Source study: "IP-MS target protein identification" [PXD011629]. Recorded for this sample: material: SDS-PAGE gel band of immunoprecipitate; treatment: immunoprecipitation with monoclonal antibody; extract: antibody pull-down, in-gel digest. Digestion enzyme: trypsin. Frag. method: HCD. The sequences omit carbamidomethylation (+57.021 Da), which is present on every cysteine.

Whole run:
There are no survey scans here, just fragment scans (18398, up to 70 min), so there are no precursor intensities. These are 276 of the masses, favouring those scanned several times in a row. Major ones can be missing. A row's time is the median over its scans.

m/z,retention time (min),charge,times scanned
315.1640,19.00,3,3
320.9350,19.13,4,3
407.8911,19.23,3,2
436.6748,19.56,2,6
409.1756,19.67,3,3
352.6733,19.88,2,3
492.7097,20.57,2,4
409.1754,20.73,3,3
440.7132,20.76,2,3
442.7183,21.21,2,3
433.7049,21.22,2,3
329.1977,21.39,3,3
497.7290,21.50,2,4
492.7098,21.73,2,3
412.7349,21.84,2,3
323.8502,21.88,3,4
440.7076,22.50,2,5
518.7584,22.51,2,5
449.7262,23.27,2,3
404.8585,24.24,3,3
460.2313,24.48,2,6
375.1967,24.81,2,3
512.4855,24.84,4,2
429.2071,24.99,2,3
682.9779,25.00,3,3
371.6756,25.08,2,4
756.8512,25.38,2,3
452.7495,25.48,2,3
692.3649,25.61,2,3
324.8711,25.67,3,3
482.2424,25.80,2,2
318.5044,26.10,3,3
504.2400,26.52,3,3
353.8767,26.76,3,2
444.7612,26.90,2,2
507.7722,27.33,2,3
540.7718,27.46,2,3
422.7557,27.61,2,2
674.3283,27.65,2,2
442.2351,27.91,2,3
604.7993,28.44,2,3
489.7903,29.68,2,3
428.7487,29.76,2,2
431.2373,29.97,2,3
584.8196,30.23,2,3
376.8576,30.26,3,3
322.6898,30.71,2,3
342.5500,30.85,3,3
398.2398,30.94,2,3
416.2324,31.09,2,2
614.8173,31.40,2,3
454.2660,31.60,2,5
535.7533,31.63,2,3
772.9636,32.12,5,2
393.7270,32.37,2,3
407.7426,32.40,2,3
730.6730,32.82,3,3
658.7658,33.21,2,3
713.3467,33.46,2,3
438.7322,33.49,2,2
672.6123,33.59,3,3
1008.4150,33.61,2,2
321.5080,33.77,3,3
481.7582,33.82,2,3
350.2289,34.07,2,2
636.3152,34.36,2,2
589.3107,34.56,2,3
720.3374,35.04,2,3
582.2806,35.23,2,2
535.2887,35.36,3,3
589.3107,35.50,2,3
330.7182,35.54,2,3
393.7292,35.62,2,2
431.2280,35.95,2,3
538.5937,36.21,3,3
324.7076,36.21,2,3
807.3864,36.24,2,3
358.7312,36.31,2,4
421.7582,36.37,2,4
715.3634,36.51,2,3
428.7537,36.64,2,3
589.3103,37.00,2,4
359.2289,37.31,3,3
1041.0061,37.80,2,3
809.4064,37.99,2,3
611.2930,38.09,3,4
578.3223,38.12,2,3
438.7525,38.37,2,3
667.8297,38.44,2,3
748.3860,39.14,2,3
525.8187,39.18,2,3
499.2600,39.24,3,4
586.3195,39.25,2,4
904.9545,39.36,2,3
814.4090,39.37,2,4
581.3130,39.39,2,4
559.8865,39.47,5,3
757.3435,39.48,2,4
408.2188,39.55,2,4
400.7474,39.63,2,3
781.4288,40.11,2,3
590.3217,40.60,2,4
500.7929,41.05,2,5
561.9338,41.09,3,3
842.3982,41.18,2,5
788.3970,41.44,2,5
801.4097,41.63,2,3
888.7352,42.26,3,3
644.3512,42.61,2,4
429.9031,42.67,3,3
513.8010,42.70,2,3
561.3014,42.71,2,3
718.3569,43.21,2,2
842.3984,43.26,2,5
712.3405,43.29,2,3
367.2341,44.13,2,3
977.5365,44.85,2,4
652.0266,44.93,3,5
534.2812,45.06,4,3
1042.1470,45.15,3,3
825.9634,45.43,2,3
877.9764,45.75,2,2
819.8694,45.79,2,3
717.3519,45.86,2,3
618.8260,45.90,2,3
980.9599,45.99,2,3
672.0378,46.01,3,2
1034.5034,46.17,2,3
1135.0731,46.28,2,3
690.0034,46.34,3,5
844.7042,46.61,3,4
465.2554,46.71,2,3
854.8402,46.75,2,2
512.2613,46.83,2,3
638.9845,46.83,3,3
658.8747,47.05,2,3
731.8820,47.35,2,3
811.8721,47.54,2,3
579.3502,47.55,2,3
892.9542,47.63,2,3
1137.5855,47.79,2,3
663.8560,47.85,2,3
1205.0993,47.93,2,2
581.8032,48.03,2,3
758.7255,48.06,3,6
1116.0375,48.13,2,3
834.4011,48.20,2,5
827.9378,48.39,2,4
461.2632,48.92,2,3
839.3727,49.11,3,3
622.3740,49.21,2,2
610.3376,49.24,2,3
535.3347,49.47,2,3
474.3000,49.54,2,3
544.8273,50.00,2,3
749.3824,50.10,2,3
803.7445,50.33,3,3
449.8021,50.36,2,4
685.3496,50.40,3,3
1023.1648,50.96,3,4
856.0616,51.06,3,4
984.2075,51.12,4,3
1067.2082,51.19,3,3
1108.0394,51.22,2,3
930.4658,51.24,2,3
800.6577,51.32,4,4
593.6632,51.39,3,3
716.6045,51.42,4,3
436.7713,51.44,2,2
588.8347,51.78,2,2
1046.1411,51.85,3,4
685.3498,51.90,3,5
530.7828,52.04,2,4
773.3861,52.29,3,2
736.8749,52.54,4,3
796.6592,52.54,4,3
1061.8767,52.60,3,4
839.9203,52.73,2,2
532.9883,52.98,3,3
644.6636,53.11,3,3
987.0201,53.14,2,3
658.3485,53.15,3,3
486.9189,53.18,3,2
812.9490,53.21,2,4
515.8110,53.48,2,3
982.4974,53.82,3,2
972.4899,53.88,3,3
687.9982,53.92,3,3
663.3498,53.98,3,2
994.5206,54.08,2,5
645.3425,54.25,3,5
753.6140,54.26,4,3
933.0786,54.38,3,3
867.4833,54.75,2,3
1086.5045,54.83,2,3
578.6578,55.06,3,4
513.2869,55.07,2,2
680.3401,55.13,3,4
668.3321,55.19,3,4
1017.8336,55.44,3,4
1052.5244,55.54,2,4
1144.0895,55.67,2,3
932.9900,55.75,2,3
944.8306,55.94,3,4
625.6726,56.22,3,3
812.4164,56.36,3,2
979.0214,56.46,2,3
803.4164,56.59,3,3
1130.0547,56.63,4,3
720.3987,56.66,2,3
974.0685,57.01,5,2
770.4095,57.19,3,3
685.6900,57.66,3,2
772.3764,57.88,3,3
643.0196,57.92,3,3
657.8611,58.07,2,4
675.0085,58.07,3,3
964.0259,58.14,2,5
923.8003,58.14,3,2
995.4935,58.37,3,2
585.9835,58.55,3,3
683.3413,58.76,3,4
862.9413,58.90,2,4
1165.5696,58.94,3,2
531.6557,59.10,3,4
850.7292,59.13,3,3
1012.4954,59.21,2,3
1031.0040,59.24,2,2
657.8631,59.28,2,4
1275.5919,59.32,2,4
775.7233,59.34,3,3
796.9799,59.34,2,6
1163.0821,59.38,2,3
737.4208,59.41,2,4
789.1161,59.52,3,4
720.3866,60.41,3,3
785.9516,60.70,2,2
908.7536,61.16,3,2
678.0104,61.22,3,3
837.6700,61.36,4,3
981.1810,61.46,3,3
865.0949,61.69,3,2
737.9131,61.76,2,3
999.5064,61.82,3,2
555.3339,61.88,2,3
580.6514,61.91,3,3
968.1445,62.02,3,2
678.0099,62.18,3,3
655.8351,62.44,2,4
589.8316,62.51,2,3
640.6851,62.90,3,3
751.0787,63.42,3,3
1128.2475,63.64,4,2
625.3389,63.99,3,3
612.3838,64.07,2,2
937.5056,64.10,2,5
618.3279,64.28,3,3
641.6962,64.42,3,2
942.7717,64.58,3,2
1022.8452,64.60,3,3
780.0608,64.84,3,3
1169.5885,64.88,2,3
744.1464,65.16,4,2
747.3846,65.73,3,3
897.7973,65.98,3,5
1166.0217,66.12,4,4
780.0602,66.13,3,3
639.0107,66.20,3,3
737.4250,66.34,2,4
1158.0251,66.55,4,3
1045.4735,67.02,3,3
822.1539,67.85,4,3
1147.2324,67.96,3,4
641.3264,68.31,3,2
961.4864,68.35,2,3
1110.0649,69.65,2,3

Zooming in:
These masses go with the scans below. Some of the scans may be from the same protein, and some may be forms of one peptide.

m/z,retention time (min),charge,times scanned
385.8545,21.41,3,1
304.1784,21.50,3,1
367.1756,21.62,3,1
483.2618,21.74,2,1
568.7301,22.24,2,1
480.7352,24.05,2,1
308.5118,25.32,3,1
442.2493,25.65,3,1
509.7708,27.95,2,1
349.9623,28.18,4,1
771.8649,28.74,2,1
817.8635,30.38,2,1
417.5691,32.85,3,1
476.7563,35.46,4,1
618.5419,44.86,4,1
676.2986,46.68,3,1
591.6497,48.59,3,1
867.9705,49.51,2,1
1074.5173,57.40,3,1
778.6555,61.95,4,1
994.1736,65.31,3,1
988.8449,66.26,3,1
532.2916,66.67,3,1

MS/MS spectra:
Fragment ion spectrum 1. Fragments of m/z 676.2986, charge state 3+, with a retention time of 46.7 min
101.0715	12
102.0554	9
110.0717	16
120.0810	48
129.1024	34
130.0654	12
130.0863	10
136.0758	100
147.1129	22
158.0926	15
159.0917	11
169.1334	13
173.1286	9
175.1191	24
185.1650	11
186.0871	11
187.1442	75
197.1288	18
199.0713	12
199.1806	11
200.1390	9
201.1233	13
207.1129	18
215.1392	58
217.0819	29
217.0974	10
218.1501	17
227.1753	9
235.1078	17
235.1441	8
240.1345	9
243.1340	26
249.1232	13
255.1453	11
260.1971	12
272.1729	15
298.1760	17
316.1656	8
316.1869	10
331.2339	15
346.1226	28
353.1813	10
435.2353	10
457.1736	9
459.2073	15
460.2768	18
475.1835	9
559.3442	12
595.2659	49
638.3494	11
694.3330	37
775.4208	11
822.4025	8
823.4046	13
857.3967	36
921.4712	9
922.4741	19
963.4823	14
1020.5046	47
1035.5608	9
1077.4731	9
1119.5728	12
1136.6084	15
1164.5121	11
Matched peaks: imm(Q) 101.07, a1 102.06, imm(F) 120.08, imm(Y) 136.08, y1-NH3 158.09, y1 175.12, a2 249.12, y2-NH3 255.15, y2 272.17, y3 435.24, int SELE 459.21, b4-H2O 475.18, y4 595.27, y5 694.33, y6 857.40, y8 1077.47, y9 1164.51
First choice: EFSELEQSGYYVCYPR
Estimated confidence: very strong

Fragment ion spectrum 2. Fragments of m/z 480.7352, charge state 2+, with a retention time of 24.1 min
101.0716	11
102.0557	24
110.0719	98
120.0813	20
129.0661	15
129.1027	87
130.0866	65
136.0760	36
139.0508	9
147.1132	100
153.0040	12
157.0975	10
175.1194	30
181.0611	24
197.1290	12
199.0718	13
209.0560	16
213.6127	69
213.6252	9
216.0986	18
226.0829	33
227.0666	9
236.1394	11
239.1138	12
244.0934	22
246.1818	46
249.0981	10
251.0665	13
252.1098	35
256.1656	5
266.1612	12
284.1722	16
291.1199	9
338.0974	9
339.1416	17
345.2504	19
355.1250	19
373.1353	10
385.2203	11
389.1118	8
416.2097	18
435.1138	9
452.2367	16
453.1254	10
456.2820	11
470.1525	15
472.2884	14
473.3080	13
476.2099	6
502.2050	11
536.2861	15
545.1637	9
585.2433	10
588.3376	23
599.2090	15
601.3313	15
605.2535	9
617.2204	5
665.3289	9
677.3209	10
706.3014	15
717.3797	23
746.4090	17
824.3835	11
Matched peaks: imm(Q) 101.07, a1 102.06, y1-H2O 129.10, y1-NH3 130.09, y1 147.11, a2 216.10, b2-H2O 226.08, b2-NH3 227.07, b2 244.09, y2 246.18, y3 345.25, b3-H2O 355.13, b3 373.14, y4-NH3 456.28, b4-H2O 470.15, y4 473.31, y5 588.34, y6 717.38
First choice: ENEDQVVK
Estimated confidence: very strong

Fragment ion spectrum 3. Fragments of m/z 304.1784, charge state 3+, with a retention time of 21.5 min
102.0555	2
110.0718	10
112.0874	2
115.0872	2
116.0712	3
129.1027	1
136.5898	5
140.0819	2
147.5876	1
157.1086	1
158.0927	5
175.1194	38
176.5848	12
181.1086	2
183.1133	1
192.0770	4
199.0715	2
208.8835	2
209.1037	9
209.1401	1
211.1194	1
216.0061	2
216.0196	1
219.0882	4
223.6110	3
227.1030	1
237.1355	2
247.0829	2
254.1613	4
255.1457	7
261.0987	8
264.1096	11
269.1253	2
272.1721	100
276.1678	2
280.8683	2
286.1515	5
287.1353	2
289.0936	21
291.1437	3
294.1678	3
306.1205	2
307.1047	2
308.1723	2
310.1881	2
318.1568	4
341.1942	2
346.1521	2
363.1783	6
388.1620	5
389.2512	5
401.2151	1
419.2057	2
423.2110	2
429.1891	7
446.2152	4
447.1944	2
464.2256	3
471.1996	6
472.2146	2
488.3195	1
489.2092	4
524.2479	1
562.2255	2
Matched peaks: imm(E) 102.06, imm(H) 110.07, imm(R-NH3) 112.09, b2 2+ 147.59, y1-H2O 157.11, y1-NH3 158.09, y1 175.12, y2 276.17, b2 294.17, y3 389.25, b3 423.21, y4 488.32
First choice: RHEVLTR
Estimated confidence: very strong

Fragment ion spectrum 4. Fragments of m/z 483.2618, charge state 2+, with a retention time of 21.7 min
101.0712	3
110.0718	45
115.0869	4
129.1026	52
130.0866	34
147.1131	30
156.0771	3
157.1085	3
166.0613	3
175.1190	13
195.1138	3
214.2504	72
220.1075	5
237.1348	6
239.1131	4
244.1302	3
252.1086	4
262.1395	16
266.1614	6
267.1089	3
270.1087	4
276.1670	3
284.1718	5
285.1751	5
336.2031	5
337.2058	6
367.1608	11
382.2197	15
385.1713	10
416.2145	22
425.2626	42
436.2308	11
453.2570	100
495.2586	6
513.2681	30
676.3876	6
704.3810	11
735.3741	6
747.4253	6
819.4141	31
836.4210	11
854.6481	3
Matched peaks: y1-H2O 129.10, y1-NH3 130.09, y1 147.11, int PP 195.11, y2-H2O 244.13, y2 262.14, int PGD 270.11, int PPGD 367.16, b4 382.22, y4 416.21, a5 425.26, b5-NH3 436.23, b5 453.26, y5-H2O 495.26, y5 513.27, a8 676.39, b8 704.38, y8-NH3 735.37, b9 819.41
First choice: RGPAAPPGDK
Estimated confidence: very strong

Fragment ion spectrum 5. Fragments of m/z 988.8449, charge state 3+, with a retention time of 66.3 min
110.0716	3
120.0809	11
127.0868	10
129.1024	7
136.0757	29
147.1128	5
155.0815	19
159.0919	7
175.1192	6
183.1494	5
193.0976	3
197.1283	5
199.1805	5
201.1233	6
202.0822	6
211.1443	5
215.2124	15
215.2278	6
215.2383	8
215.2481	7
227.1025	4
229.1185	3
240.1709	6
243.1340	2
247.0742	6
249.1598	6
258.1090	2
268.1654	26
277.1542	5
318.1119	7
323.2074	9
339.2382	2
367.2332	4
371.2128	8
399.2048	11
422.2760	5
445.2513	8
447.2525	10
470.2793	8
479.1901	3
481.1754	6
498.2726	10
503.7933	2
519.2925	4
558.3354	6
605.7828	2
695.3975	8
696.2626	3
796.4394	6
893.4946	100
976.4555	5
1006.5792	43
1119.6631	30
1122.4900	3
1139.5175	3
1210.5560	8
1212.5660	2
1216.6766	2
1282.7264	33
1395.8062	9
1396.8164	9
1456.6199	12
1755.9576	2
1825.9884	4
Matched peaks: imm(H) 110.07, a2 127.09, imm(Y) 136.08, b2 155.08, y1 175.12, int PL-CO 183.15, int DL-CO 201.12, int NS 202.08, int PL 211.14, int DL 229.12, a3 240.17, int MD 247.07, int LY-CO 249.16, b3 268.17, int LY 277.15, int AMD 318.11, a4 371.21, b4 399.20, y4 445.25, y8 2+ 447.25, a5 470.28, int NSNY 479.19, int YAMD 481.18, b5 498.27, y9 2+ 503.79, y5 558.34, y6 695.40, y7 796.44, y8 893.49, b9 976.46, y9 1006.58, y10 1119.66, b10-NH3 1122.49, b10 1139.52, b11 1210.56, y11 1282.73, y12 1395.81, y12 iso1 1396.82, b13 1456.62, y16 1825.99
First choice: GPLMVNSNYYAMDLLYILPTHIQAAR
Estimated confidence: very strong

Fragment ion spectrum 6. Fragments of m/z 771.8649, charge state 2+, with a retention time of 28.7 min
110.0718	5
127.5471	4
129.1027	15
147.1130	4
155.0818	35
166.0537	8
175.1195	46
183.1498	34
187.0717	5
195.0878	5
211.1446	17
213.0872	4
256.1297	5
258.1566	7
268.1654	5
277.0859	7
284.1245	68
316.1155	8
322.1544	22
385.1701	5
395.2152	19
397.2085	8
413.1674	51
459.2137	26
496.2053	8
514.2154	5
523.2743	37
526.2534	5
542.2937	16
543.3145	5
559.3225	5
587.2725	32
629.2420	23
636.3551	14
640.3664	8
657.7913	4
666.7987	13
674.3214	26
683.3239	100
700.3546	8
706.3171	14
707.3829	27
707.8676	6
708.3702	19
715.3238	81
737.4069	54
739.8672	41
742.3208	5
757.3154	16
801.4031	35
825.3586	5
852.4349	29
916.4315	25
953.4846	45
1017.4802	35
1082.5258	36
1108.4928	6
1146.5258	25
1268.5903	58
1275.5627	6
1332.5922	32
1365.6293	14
Matched peaks: imm(H) 110.07, int PG 155.08, y1 175.12, a2 183.15, int GE 187.07, b2 211.14, y2-CH4SO 258.16, b3 268.17, int PGE 284.12, int GEE 316.12, y2 322.15, y3-CH4SO 395.22, b4 397.21, int PGEE 413.17, y3 459.21, int PGEET 514.22, y4-CH4SO 523.27, b5 526.25, y4 587.27, int PGEETD 629.24, y5-CH4SO 636.36, y11-H2O 2+ 657.79, y11 2+ 666.80, y5-NH3 683.32, y5 700.35, y12-H2O 2+ 706.32, y12 2+ 715.32, y6-CH4SO 737.41, parent-CH4SO 2+ 739.87, b7 742.32, y6 801.40, b8-H2O 825.36, y7-CH4SO 852.43, y7 916.43, y8-CH4SO 953.48, y8 1017.48, y9-CH4SO 1082.53, y9 1146.53, y11-CH4SO 1268.59, y10 1275.56, y11 1332.59
First choice: IPGEETDTIQHM(ox)R
Estimated confidence: very strong

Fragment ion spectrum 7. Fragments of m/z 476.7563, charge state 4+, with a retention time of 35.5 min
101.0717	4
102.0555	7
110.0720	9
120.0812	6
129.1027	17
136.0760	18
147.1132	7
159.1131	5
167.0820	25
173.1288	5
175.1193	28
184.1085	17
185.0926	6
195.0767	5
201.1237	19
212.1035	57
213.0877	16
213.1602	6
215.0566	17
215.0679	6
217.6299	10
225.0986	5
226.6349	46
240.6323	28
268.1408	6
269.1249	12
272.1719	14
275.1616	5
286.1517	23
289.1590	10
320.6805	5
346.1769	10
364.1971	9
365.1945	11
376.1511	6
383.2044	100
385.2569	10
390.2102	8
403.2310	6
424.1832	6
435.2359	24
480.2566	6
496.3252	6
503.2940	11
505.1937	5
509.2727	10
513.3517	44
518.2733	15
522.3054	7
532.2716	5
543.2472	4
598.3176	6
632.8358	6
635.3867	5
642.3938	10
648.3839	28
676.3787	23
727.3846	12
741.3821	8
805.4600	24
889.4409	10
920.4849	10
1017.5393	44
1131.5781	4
Matched peaks: a1 102.06, y1-H2O 129.10, imm(Y) 136.08, y1 147.11, int PN-CO 184.11, int PD-CO 185.09, int PN 212.10, int PD 213.09, b4 2+ 240.63, b2-H2O 268.14, b2-NH3 269.12, b2 286.15, b5 2+ 289.16, b3-H2O 365.19, int PDY 376.15, b3 383.20, y6 2+ 403.23, int PNPD 424.18, b8-H2O 2+ 435.24, b4 480.26, y4-NH3 496.33, int PDYE 505.19, y8 2+ 509.27, y4 513.35, y5 642.39, a6 648.38, b6 676.38, y6 805.46, y7 920.48, y8 1017.54, y9 1131.58
First choice: ERPPPVPNPDYEPIRK
Estimated confidence: very strong

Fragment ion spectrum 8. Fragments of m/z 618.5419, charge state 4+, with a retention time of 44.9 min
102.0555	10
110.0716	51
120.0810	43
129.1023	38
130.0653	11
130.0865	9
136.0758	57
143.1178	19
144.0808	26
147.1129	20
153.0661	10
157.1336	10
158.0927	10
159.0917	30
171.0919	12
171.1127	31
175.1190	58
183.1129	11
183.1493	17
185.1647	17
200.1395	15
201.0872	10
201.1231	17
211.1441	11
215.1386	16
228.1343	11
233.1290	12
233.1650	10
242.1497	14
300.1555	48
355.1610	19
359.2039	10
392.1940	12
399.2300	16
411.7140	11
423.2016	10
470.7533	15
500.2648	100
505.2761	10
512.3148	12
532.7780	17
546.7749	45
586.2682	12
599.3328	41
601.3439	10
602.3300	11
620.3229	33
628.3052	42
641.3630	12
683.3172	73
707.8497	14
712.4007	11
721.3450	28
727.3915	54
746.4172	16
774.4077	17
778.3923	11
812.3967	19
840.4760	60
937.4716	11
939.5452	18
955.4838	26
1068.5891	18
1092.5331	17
Matched peaks: imm(E) 102.06, imm(H) 110.07, imm(Y) 136.08, y1-NH3 158.09, imm(W) 159.09, y1 175.12, y3-CH4SO 359.20, b3 399.23, y3 423.20, b4 512.31, b9 2+ 546.77, y4 586.27, b10 2+ 628.31, b5 641.36, y5 683.32, b6 712.40, b11 2+ 721.35, b13-H2O 2+ 812.40, b8-H2O 937.47, b8 955.48, b9 1092.53
First choice: RLEIEAENHYWLSM(ox)PYM(ox)TR
Estimated confidence: very strong

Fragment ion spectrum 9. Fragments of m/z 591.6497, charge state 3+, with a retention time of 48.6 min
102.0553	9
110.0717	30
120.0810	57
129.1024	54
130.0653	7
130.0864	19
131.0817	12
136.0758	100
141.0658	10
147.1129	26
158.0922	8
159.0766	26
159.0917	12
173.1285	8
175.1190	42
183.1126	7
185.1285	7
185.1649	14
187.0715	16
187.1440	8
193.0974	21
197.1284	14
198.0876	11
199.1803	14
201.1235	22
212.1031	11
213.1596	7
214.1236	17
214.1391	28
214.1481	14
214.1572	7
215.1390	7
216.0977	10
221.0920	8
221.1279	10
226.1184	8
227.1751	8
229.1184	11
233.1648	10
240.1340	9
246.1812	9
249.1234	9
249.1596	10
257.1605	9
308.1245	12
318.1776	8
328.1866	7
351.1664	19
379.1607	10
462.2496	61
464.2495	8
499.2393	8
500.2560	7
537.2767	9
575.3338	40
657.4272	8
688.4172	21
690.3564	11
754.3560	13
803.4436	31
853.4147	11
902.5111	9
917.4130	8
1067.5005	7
Matched peaks: imm(E) 102.06, b2-H2O 2+ 120.08, y1-NH3 158.09, y1 175.12, b2-NH3 240.13, b2 257.16, int VDL 328.19, y4 462.25, y5 575.33, y6 688.42, y7 803.44, y8 902.51, b10-NH3 1067.50
First choice: QKGQIEGEVDLIGMVR as its M+1 isotope
Estimated confidence: strong

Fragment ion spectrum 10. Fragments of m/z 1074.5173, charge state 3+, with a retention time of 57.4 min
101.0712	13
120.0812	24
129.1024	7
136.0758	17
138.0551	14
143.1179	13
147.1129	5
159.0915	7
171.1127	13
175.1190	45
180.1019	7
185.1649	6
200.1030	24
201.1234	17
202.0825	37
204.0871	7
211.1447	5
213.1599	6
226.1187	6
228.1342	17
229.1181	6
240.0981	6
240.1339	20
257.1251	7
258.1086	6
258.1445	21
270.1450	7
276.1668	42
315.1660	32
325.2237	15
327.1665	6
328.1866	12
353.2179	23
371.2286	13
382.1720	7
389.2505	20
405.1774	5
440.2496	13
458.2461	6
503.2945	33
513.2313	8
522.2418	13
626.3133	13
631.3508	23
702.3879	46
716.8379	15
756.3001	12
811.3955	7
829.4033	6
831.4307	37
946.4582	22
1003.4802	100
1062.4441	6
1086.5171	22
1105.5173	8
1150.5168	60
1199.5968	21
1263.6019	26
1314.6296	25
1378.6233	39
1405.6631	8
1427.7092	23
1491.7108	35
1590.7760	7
Matched peaks: imm(Q) 101.07, imm(F) 120.08, a2 143.12, b2 171.11, y1 175.12, int VL-CO 185.16, int QA 200.10, int LS 201.12, int VL 213.16, int NL 228.13, int LD 229.12, int EQ-H2O 240.10, b3-H2O 240.13, int QQ 257.13, int EQ 258.11, b3 258.14, y2 276.17, int VLD 328.19, b4-H2O 353.22, b4 371.23, y3 389.25, int FEQ 405.18, b5-H2O 440.25, y4 503.29, b7-H2O 626.31, y5 631.35, y6 702.39, b10-H2O 811.40, b10 829.40, y7 831.43, y8 946.46, y9 1003.48, y10-CH4SO 1086.52, b12 1105.52, y10 1150.52, y11-CH4SO 1199.60, y11 1263.60, y12-CH4SO 1314.63, y12 1378.62, y13-CH4SO 1427.71, y13 1491.71, y14 1590.78
First choice: GLSISGEGGAFEQQAAGAVLDLM(ox)GDEAQNLTR
Estimated confidence: very strong

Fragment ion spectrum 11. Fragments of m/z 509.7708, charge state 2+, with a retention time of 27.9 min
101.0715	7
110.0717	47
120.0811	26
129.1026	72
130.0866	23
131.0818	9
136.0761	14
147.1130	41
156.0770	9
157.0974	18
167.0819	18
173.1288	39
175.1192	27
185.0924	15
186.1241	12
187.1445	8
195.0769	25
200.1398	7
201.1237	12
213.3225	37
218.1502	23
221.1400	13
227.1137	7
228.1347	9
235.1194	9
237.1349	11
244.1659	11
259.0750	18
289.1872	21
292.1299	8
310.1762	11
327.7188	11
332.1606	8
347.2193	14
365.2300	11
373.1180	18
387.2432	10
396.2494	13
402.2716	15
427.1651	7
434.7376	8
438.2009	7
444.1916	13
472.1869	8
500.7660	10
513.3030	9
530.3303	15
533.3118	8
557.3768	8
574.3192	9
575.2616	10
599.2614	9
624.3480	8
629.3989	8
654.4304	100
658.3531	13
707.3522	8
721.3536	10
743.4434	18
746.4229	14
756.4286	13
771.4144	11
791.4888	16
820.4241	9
Matched peaks: a1 101.07, y1-H2O 129.10, y1-NH3 130.09, y1 147.11, y2-H2O 200.14, y2-NH3 201.12, y2 218.15, b2-NH3 259.08, y3 289.19, b3-NH3 373.12, y4 402.27, b4-NH3 472.19, parent-H2O 2+ 500.77, y5-NH3 513.30, y5 530.33, b5-H2O 599.26, y6 629.40, y7 743.44
First choice: QM(ox)NVQLAAK
Estimated confidence: very strong

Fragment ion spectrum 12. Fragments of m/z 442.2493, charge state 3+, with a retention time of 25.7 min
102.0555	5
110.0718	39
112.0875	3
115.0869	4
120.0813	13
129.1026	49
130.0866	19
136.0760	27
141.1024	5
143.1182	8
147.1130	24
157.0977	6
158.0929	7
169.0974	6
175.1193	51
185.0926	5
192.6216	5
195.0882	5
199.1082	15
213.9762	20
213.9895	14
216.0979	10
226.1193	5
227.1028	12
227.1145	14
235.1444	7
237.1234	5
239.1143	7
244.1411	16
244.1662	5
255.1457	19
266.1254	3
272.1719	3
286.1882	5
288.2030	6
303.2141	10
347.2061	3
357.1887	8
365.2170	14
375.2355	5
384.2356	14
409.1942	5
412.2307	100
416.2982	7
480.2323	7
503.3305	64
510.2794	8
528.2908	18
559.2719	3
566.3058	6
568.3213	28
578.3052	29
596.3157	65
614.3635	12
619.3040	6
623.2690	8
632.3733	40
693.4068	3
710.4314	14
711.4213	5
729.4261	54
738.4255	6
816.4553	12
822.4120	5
Matched peaks: imm(E) 102.06, imm(R-NH3) 112.09, int PA-CO 141.10, int PS-CO 157.10, y1-NH3 158.09, int PA 169.10, y1 175.12, int PS 185.09, int PE-CO 199.11, int PE 227.10, b2-NH3 227.11, b2 244.14, b5 2+ 255.15, y2-NH3 286.19, y2 303.21, y6 2+ 365.22, a4 384.24, b4 412.23, y3 416.30, y4 503.33, a6 568.32, b6-H2O 578.31, b6 596.32, y5-H2O 614.36, y5 632.37, y6-H2O 711.42, y6 729.43, y7 816.46, b8 822.41
First choice: SRPAPSPESIKR
Estimated confidence: very strong

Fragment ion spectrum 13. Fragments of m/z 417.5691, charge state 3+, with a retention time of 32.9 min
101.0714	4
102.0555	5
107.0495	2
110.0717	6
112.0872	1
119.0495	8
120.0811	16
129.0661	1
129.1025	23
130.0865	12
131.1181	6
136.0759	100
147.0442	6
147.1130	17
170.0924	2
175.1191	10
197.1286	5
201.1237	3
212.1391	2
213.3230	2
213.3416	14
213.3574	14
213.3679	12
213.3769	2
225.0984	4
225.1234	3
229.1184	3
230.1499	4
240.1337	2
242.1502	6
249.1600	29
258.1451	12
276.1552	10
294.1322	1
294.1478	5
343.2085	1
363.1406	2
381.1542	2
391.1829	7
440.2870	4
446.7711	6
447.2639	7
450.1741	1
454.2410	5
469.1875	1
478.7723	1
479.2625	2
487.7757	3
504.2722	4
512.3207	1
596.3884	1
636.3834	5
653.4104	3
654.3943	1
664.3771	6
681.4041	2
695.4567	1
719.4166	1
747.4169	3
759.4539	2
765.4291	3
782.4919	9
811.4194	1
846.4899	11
Matched peaks: imm(Q) 101.07, imm(R-NH3) 112.09, y1-H2O 129.10, y1-NH3 130.09, imm(Y) 136.08, y1 147.11, y2-CH4SO 230.15, int LQ 242.15, a2 249.16, y2 294.15, int SVR 343.21, y4-CH4SO 440.29, y8-H2O 2+ 478.77, y8-NH3 2+ 479.26, y8 2+ 487.78, y5-CH4SO 596.39, y6-CH4SO 695.46, a6 719.42, b6 747.42, y6 759.45, y7-CH4SO 782.49, y7 846.49
First choice: YLQSVRPLM(ox)K
Estimated confidence: very strong

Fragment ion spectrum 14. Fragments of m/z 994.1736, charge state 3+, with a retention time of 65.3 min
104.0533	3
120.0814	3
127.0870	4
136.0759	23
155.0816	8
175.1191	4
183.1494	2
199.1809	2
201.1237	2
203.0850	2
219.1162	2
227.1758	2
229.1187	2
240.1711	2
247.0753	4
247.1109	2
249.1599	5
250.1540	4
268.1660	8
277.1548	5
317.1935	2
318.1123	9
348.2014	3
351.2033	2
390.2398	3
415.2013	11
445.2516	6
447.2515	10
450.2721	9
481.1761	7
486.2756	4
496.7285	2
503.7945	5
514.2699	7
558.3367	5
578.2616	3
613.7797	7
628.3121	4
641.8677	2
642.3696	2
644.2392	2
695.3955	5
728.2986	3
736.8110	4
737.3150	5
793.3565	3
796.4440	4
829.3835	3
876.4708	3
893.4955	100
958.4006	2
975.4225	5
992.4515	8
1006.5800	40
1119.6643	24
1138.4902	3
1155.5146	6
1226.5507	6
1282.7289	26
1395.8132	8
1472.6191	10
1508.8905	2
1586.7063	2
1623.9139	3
Compared with scan 5, this peptide measures about 15.99 Da heavier. Shared peaks include scan 5's y7, y8, y8 2+, y9, y9 2+, y10, y11 and y12. Shifted by that mass: that scan's b4 to 415.20, b5 to 514.27, b9 to 992.45, b10 to 1155.51, b11 to 1226.55.
Matched peaks: imm(M) 104.05, a2 127.09, imm(Y) 136.08, b2 155.08, y1 175.12, int LL-CO 199.18, int DL-CO 201.12, int AM 203.09, int M(ox)V-CO 219.12, int LL 227.18, int DL 229.12, a3 240.17, int MD 247.08, int M(ox)V 247.11, int LY-CO 249.16, b3-H2O 250.15, b3 268.17, int LY 277.15, y3 317.19, int AMD 318.11, y6 2+ 348.20, b4-CH4SO 351.20, int LLY 390.24, b4 415.20, y4 445.25, y8 2+ 447.25, b5-CH4SO 450.27, int YAMD 481.18, a5 486.28, y9 2+ 503.79, b5 514.27, y5 558.34, b6 628.31, y11 2+ 641.87, y11 2+ iso1 642.37, y6 695.40, y7 796.44, b8 829.38, y8-NH3 876.47, y8 893.50, b9-NH3 975.42, b9 992.45, y9 1006.58, y10 1119.66, b10-NH3 1138.49, b10 1155.51, b11 1226.55, y11 1282.73, y12 1395.81, b13 1472.62, y13 1508.89, y14 1623.91
First choice: GPLM(ox)VNSNYYAMDLLYILPTHIQAAR
Estimated confidence: strong

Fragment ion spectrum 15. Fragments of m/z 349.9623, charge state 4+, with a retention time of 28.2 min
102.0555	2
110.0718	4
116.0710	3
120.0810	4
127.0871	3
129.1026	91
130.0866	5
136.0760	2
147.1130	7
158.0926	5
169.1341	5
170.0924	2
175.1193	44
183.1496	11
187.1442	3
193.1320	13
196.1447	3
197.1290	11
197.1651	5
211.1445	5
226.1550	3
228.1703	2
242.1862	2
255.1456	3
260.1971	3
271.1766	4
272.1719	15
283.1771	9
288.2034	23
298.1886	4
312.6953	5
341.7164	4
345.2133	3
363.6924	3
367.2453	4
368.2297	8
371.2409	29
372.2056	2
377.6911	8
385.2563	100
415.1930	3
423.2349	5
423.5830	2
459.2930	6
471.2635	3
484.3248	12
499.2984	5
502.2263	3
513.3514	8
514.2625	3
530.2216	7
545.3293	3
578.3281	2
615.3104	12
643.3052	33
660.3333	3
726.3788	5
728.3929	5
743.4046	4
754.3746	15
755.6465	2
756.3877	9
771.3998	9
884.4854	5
Matched peaks: imm(E) 102.06, y1-NH3 158.09, y1 175.12, y3 2+ 193.13, b2 242.19, y2-NH3 271.18, y2 288.20, y3-H2O 367.25, y3-NH3 368.23, b6-NH3 2+ 377.69, y3 385.26, int REE 415.19, y10 3+ 423.58, y4 513.35, int LDRE 514.26, int DREE 530.22, y9 2+ 578.33, a6 743.40, b6-NH3 754.37, b6 771.40, b7 884.49
First choice: KLDREEIKPIR
Estimated confidence: very strong

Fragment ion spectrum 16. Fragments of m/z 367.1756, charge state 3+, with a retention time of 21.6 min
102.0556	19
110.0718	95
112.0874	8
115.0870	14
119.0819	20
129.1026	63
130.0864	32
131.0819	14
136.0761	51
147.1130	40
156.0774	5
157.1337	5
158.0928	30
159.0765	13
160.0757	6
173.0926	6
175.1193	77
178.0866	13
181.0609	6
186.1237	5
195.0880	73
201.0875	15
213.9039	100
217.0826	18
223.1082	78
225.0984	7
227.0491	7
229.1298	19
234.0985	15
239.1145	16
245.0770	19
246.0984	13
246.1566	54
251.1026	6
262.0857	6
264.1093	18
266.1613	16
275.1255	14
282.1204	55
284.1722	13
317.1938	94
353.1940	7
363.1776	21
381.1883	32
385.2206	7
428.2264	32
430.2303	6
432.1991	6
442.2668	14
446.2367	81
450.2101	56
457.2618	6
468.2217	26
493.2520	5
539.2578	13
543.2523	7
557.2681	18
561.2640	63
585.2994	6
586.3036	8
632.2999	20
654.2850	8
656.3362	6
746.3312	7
Matched peaks: imm(E) 102.06, imm(H) 110.07, imm(R-NH3) 112.09, int SA-CO 131.08, y1-NH3 158.09, int SA 159.08, int EA-CO 173.09, y1 175.12, b2 195.09, int EA 201.09, int DE-CO 217.08, y2-NH3 229.13, int DE 245.08, y2 246.16, b3-H2O 264.11, b3 282.12, y3 317.19, a4 353.19, b4-H2O 363.18, b4 381.19, y4-H2O 428.23, y4 446.24, b5-H2O 450.21, b5 468.22, b6 539.26, y5-H2O 543.25, y5 561.26, y6 632.30, b7 654.29
First choice: HGSVSADEAAR
Estimated confidence: very strong

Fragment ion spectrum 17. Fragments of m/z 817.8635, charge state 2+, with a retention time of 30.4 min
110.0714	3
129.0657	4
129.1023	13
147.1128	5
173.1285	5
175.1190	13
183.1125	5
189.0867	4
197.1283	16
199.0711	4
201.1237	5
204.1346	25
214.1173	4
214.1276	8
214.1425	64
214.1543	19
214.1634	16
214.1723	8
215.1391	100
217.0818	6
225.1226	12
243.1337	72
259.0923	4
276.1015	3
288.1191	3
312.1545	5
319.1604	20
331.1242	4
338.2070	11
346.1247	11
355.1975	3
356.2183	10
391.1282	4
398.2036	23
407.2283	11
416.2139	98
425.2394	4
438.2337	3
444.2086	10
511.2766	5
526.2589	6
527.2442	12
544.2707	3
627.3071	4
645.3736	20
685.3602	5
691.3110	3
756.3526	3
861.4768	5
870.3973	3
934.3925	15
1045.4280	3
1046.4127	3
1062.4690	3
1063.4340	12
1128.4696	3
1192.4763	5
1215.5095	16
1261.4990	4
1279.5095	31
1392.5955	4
Matched peaks: y1-H2O 129.10, y1 147.11, int LS-CO 173.13, int LS-H2O 183.11, int SE-CO 189.09, int SE-H2O 199.07, int LS 201.12, y2 204.13, a2 215.14, int SE 217.08, b2-H2O 225.12, b2 243.13, int EE 259.09, int M(ox)Q 276.10, y3 319.16, b3-H2O 338.21, int SEE 346.12, b3 356.22, int NEM(ox) 391.13, y4-H2O 398.20, y4 416.21, b4-H2O 425.24, y5-NH3 527.24, y5 544.27, y6-CH4SO 627.31, y6 691.31, y7-CH4SO 756.35, y8-CH4SO 870.40, y8 934.39, y9-H2O 1045.43, y9-NH3 1046.41, y9 1063.43, y10 1192.48, y11-CH4SO 1215.51, y11-H2O 1261.50, y11 1279.51, y12 1392.60
First choice: EILSEENEM(ox)QPN(deam)GK
Estimated confidence: very strong

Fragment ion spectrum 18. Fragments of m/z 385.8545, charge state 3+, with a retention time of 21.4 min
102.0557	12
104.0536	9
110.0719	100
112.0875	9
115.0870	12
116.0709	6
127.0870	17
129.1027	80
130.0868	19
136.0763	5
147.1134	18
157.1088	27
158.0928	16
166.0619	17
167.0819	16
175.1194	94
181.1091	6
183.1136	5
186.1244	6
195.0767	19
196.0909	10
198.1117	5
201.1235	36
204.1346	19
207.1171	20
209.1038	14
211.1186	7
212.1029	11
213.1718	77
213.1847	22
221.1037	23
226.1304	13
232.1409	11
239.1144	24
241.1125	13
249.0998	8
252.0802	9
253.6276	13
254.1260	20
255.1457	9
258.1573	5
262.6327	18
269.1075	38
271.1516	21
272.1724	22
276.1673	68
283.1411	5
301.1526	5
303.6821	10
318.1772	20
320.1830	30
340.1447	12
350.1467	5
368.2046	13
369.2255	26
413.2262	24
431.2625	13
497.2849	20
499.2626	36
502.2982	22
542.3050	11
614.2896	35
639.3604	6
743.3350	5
Matched peaks: imm(E) 102.06, imm(H) 110.07, imm(R-NH3) 112.09, y1-H2O 157.11, y1-NH3 158.09, y1 175.12, y3-H2O 2+ 198.11, a2 201.12, y3 2+ 207.12, y2-H2O 258.16, y4-H2O 2+ 262.63, y2 276.17, y3 413.23, b4 499.26, b5 614.29, b6 743.34
First choice: DLRNDEHTR
Estimated confidence: very strong

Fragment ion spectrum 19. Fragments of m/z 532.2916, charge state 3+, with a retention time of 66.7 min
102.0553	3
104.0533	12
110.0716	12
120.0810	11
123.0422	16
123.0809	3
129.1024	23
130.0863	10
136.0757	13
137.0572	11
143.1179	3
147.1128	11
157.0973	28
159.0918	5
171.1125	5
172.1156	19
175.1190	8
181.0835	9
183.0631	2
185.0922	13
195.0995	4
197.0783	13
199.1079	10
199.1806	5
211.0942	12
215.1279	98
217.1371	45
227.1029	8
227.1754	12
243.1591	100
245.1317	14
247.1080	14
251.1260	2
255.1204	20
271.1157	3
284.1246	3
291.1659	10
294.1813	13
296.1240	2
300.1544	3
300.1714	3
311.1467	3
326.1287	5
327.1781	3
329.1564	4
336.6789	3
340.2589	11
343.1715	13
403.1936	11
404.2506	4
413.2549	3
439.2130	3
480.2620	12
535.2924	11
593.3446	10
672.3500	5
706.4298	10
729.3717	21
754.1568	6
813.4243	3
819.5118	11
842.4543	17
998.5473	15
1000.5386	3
Matched peaks: imm(E) 102.06, imm(M) 104.05, imm(H) 110.07, y1-H2O 129.10, y1-NH3 130.09, y1 147.11, a2 157.10, b2 185.09, int PEG 284.12, y3 291.17, b3-H2O 296.12, int EGL 300.15, int GHM 326.13, y6 2+ 336.68, y4 404.25, int LGHM 439.21, y5 535.29, y6 672.35, y7 729.37, y8 842.45, y10 998.55
First choice: SPEGLLGVLGHMLSGK
Estimated confidence: very strong

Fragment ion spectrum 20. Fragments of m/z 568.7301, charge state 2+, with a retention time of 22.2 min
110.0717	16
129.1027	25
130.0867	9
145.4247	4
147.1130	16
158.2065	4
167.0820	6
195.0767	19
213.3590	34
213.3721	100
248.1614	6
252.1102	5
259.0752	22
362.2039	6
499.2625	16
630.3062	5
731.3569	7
Matched peaks: imm(H) 110.07, y1-H2O 129.10, y1-NH3 130.09, y1 147.11, b2-CH4SO 195.08, y2 248.16, b2 259.08, y3 362.20, y4 499.26, y5 630.31, y6 731.36
First choice: (pyro)-QM(ox)M(ox)TMHNTK
Estimated confidence: very strong

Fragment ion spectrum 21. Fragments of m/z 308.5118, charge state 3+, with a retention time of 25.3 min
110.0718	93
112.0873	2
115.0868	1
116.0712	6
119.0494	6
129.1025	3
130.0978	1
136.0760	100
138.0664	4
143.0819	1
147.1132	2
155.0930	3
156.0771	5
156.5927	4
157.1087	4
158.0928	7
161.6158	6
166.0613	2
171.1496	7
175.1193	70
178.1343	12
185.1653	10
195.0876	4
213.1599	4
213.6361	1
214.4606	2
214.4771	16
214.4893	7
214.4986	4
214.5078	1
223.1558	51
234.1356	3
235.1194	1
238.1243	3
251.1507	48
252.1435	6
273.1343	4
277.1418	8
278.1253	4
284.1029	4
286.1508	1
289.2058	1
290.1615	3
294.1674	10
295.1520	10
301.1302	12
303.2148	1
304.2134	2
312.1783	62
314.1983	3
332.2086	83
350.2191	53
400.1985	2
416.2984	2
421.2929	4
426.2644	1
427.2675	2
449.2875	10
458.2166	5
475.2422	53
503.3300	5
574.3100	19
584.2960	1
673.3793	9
Matched peaks: imm(H) 110.07, imm(R-NH3) 112.09, imm(Y) 136.08, y2 2+ 156.59, y1-H2O 157.11, y1-NH3 158.09, y1 175.12, int IV-CO 185.17, int IV 213.16, a2 223.16, y3 2+ 238.12, b2 251.15, int YH-CO 273.13, y2-H2O 294.17, y2-NH3 295.15, int YH 301.13, y2 312.18, b3-H2O 332.21, b3 350.22, int VYH 400.20, a4 421.29, b4 449.29, y3-NH3 458.22, y3 475.24, y4 574.31, y5 673.38
First choice: HIVVYHR
Estimated confidence: very strong

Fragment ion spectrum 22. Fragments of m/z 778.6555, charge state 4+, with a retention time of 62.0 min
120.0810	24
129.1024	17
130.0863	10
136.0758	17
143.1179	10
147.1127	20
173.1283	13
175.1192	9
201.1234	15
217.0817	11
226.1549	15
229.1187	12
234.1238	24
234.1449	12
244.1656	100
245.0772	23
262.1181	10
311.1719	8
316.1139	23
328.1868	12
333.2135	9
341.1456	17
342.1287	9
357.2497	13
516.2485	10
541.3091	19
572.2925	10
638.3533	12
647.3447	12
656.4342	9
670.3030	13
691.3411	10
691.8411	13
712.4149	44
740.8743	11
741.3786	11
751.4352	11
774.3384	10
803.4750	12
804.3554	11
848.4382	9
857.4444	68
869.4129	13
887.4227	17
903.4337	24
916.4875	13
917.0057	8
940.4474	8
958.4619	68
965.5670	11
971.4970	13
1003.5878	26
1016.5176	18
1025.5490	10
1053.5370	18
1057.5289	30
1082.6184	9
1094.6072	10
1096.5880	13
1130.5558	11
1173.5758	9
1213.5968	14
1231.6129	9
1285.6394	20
Matched peaks: imm(F) 120.08, y1-H2O 129.10, y1-NH3 130.09, y1 147.11, y2 234.14, int VID 328.19, y3 333.21, int PGAD 341.15, y5 541.31, b7 774.34, y16-H2O 2+ 848.44, y16 2+ 857.44, b8-H2O 869.41, b8 887.42, y8 916.49, b9-H2O 940.45, b9 958.46, y18 2+ 971.50, b10 1057.53, b12 1285.64
First choice: SVTHFDSLAVIDIPGADTLDKLFDHAVSK
Estimated confidence: strong
Further peaks fit a co-eluting peptide: YDQIHFVLNTVSLM(ox)SVLIPK, 3+, precursor 778.43. Ions: y2 244.17, y3 357.25, y6 656.43, b7 903.43, y9 1003.59, b8 1016.52, b9 1130.56, b10 1231.61

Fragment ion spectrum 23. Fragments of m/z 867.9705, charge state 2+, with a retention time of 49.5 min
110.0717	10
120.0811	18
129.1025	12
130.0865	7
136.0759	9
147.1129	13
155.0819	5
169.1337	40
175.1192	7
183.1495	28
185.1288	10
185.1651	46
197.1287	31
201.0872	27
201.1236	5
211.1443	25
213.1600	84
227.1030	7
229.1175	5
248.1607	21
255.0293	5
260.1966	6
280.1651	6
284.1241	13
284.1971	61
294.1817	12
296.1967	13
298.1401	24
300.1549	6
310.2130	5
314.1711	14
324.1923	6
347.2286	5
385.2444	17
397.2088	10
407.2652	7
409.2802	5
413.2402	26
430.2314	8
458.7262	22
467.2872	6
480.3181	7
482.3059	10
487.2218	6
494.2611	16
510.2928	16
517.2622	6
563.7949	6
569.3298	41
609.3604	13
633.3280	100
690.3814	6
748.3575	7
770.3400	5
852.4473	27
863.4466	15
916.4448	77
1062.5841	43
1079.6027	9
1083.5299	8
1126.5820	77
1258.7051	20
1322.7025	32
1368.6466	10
Matched peaks: y1-H2O 129.10, y1-NH3 130.09, y1 147.11, int PV-CO 169.13, int PL-CO 183.15, int LA 185.13, a2 185.17, int PV 197.13, int AE 201.09, int PL 211.14, b2 213.16, int EP 227.10, y2 260.20, int PAD 284.12, b3 284.20, int PVP 294.18, int AEP 298.14, int VPL 310.21, int LAE 314.17, a4 385.24, int AEPV 397.21, int PVPL 407.27, b4 413.24, y8 2+ 458.73, int PM(ox)EL 487.22, int PLPAD 494.26, b5 510.29, y10 2+ 563.79, y5-CH4SO 569.33, b6 609.36, y5 633.33, y6 748.36, y8-CH4SO 852.45, y8 916.44, y10-CH4SO 1062.58, y10 1126.58, y12-CH4SO 1258.71, y12 1322.70
First choice: VLAEPVPLPADPM(ox)ELK
Estimated confidence: very strong

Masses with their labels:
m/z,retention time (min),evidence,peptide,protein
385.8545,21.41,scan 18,DLRNDEHTR,RHOA (or a close relative)
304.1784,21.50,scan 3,RHEVLTR,RABL3
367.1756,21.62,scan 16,HGSVSADEAAR,CLN6
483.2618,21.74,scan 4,RGPAAPPGDK,ABCB10
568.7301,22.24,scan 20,(pyro)-QM(ox)M(ox)TMHNTK,MT-ATP6
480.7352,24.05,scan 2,ENEDQVVK,ILVBL
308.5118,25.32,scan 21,HIVVYHR,CPT1A
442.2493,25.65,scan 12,SRPAPSPESIKR,DDX54
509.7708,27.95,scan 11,QM(ox)NVQLAAK,HVCN1
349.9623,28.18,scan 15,KLDREEIKPIR,CPT1A
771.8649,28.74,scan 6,IPGEETDTIQHM(ox)R,CPT1A
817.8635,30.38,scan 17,EILSEENEM(ox)QPN(deam)GK,ACSL4
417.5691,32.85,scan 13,YLQSVRPLM(ox)K,CPT1A
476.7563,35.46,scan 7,ERPPPVPNPDYEPIRK,CD3E
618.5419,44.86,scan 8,RLEIEAENHYWLSM(ox)PYM(ox)TR,MRPL57
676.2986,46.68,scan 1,EFSELEQSGYYVCYPR,CD3E
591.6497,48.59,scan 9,QKGQIEGEVDLIGMVR as its M+1 isotope,SURF1
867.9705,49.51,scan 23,VLAEPVPLPADPM(ox)ELK,SURF1
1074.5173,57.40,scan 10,GLSISGEGGAFEQQAAGAVLDLM(ox)GDEAQNLTR,DDX54
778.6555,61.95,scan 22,SVTHFDSLAVIDIPGADTLDKLFDHAVSK,ACSL4
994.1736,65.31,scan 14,GPLM(ox)VNSNYYAMDLLYILPTHIQAAR,CPT1A
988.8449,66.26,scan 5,GPLMVNSNYYAMDLLYILPTHIQAAR,CPT1A
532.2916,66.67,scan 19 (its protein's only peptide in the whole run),SPEGLLGVLGHMLSGK,MED24 (rests on one peptide)

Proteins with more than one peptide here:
- Scans 1 and 7: 2 peptides of T-cell surface glycoprotein CD3 epsilon chain (CD3E, P07766, Homo sapiens). These scans cover residues 86-101 and 178-193 of its 207 residues.
- Scans 5, 6, 13, 14, 15 and 21: 5 peptides of Carnitine O-palmitoyltransferase 1, liver isoform (CPT1A, P50416, Homo sapiens). These scans cover residues 186-195, 246-271, 285-295, 317-329 and 333-339 of its 773 residues.
- Scans 9 and 23: 2 peptides of Surfeit locus protein 1 (SURF1, Q15526, Homo sapiens). These scans cover residues 98-113 and 193-208 of its 300 residues.
- Scans 10 and 12: 2 peptides of ATP-dependent RNA helicase DDX54 (DDX54, Q8TDD1, Homo sapiens). These scans cover residues 522-533 and 694-725 of its 881 residues.
- Scans 17 and 22: 2 peptides of Long-chain-fatty-acid--CoA ligase 4 (ACSL4, O60488, Homo sapiens). These scans cover residues 61-89 and 100-113 of its 711 residues.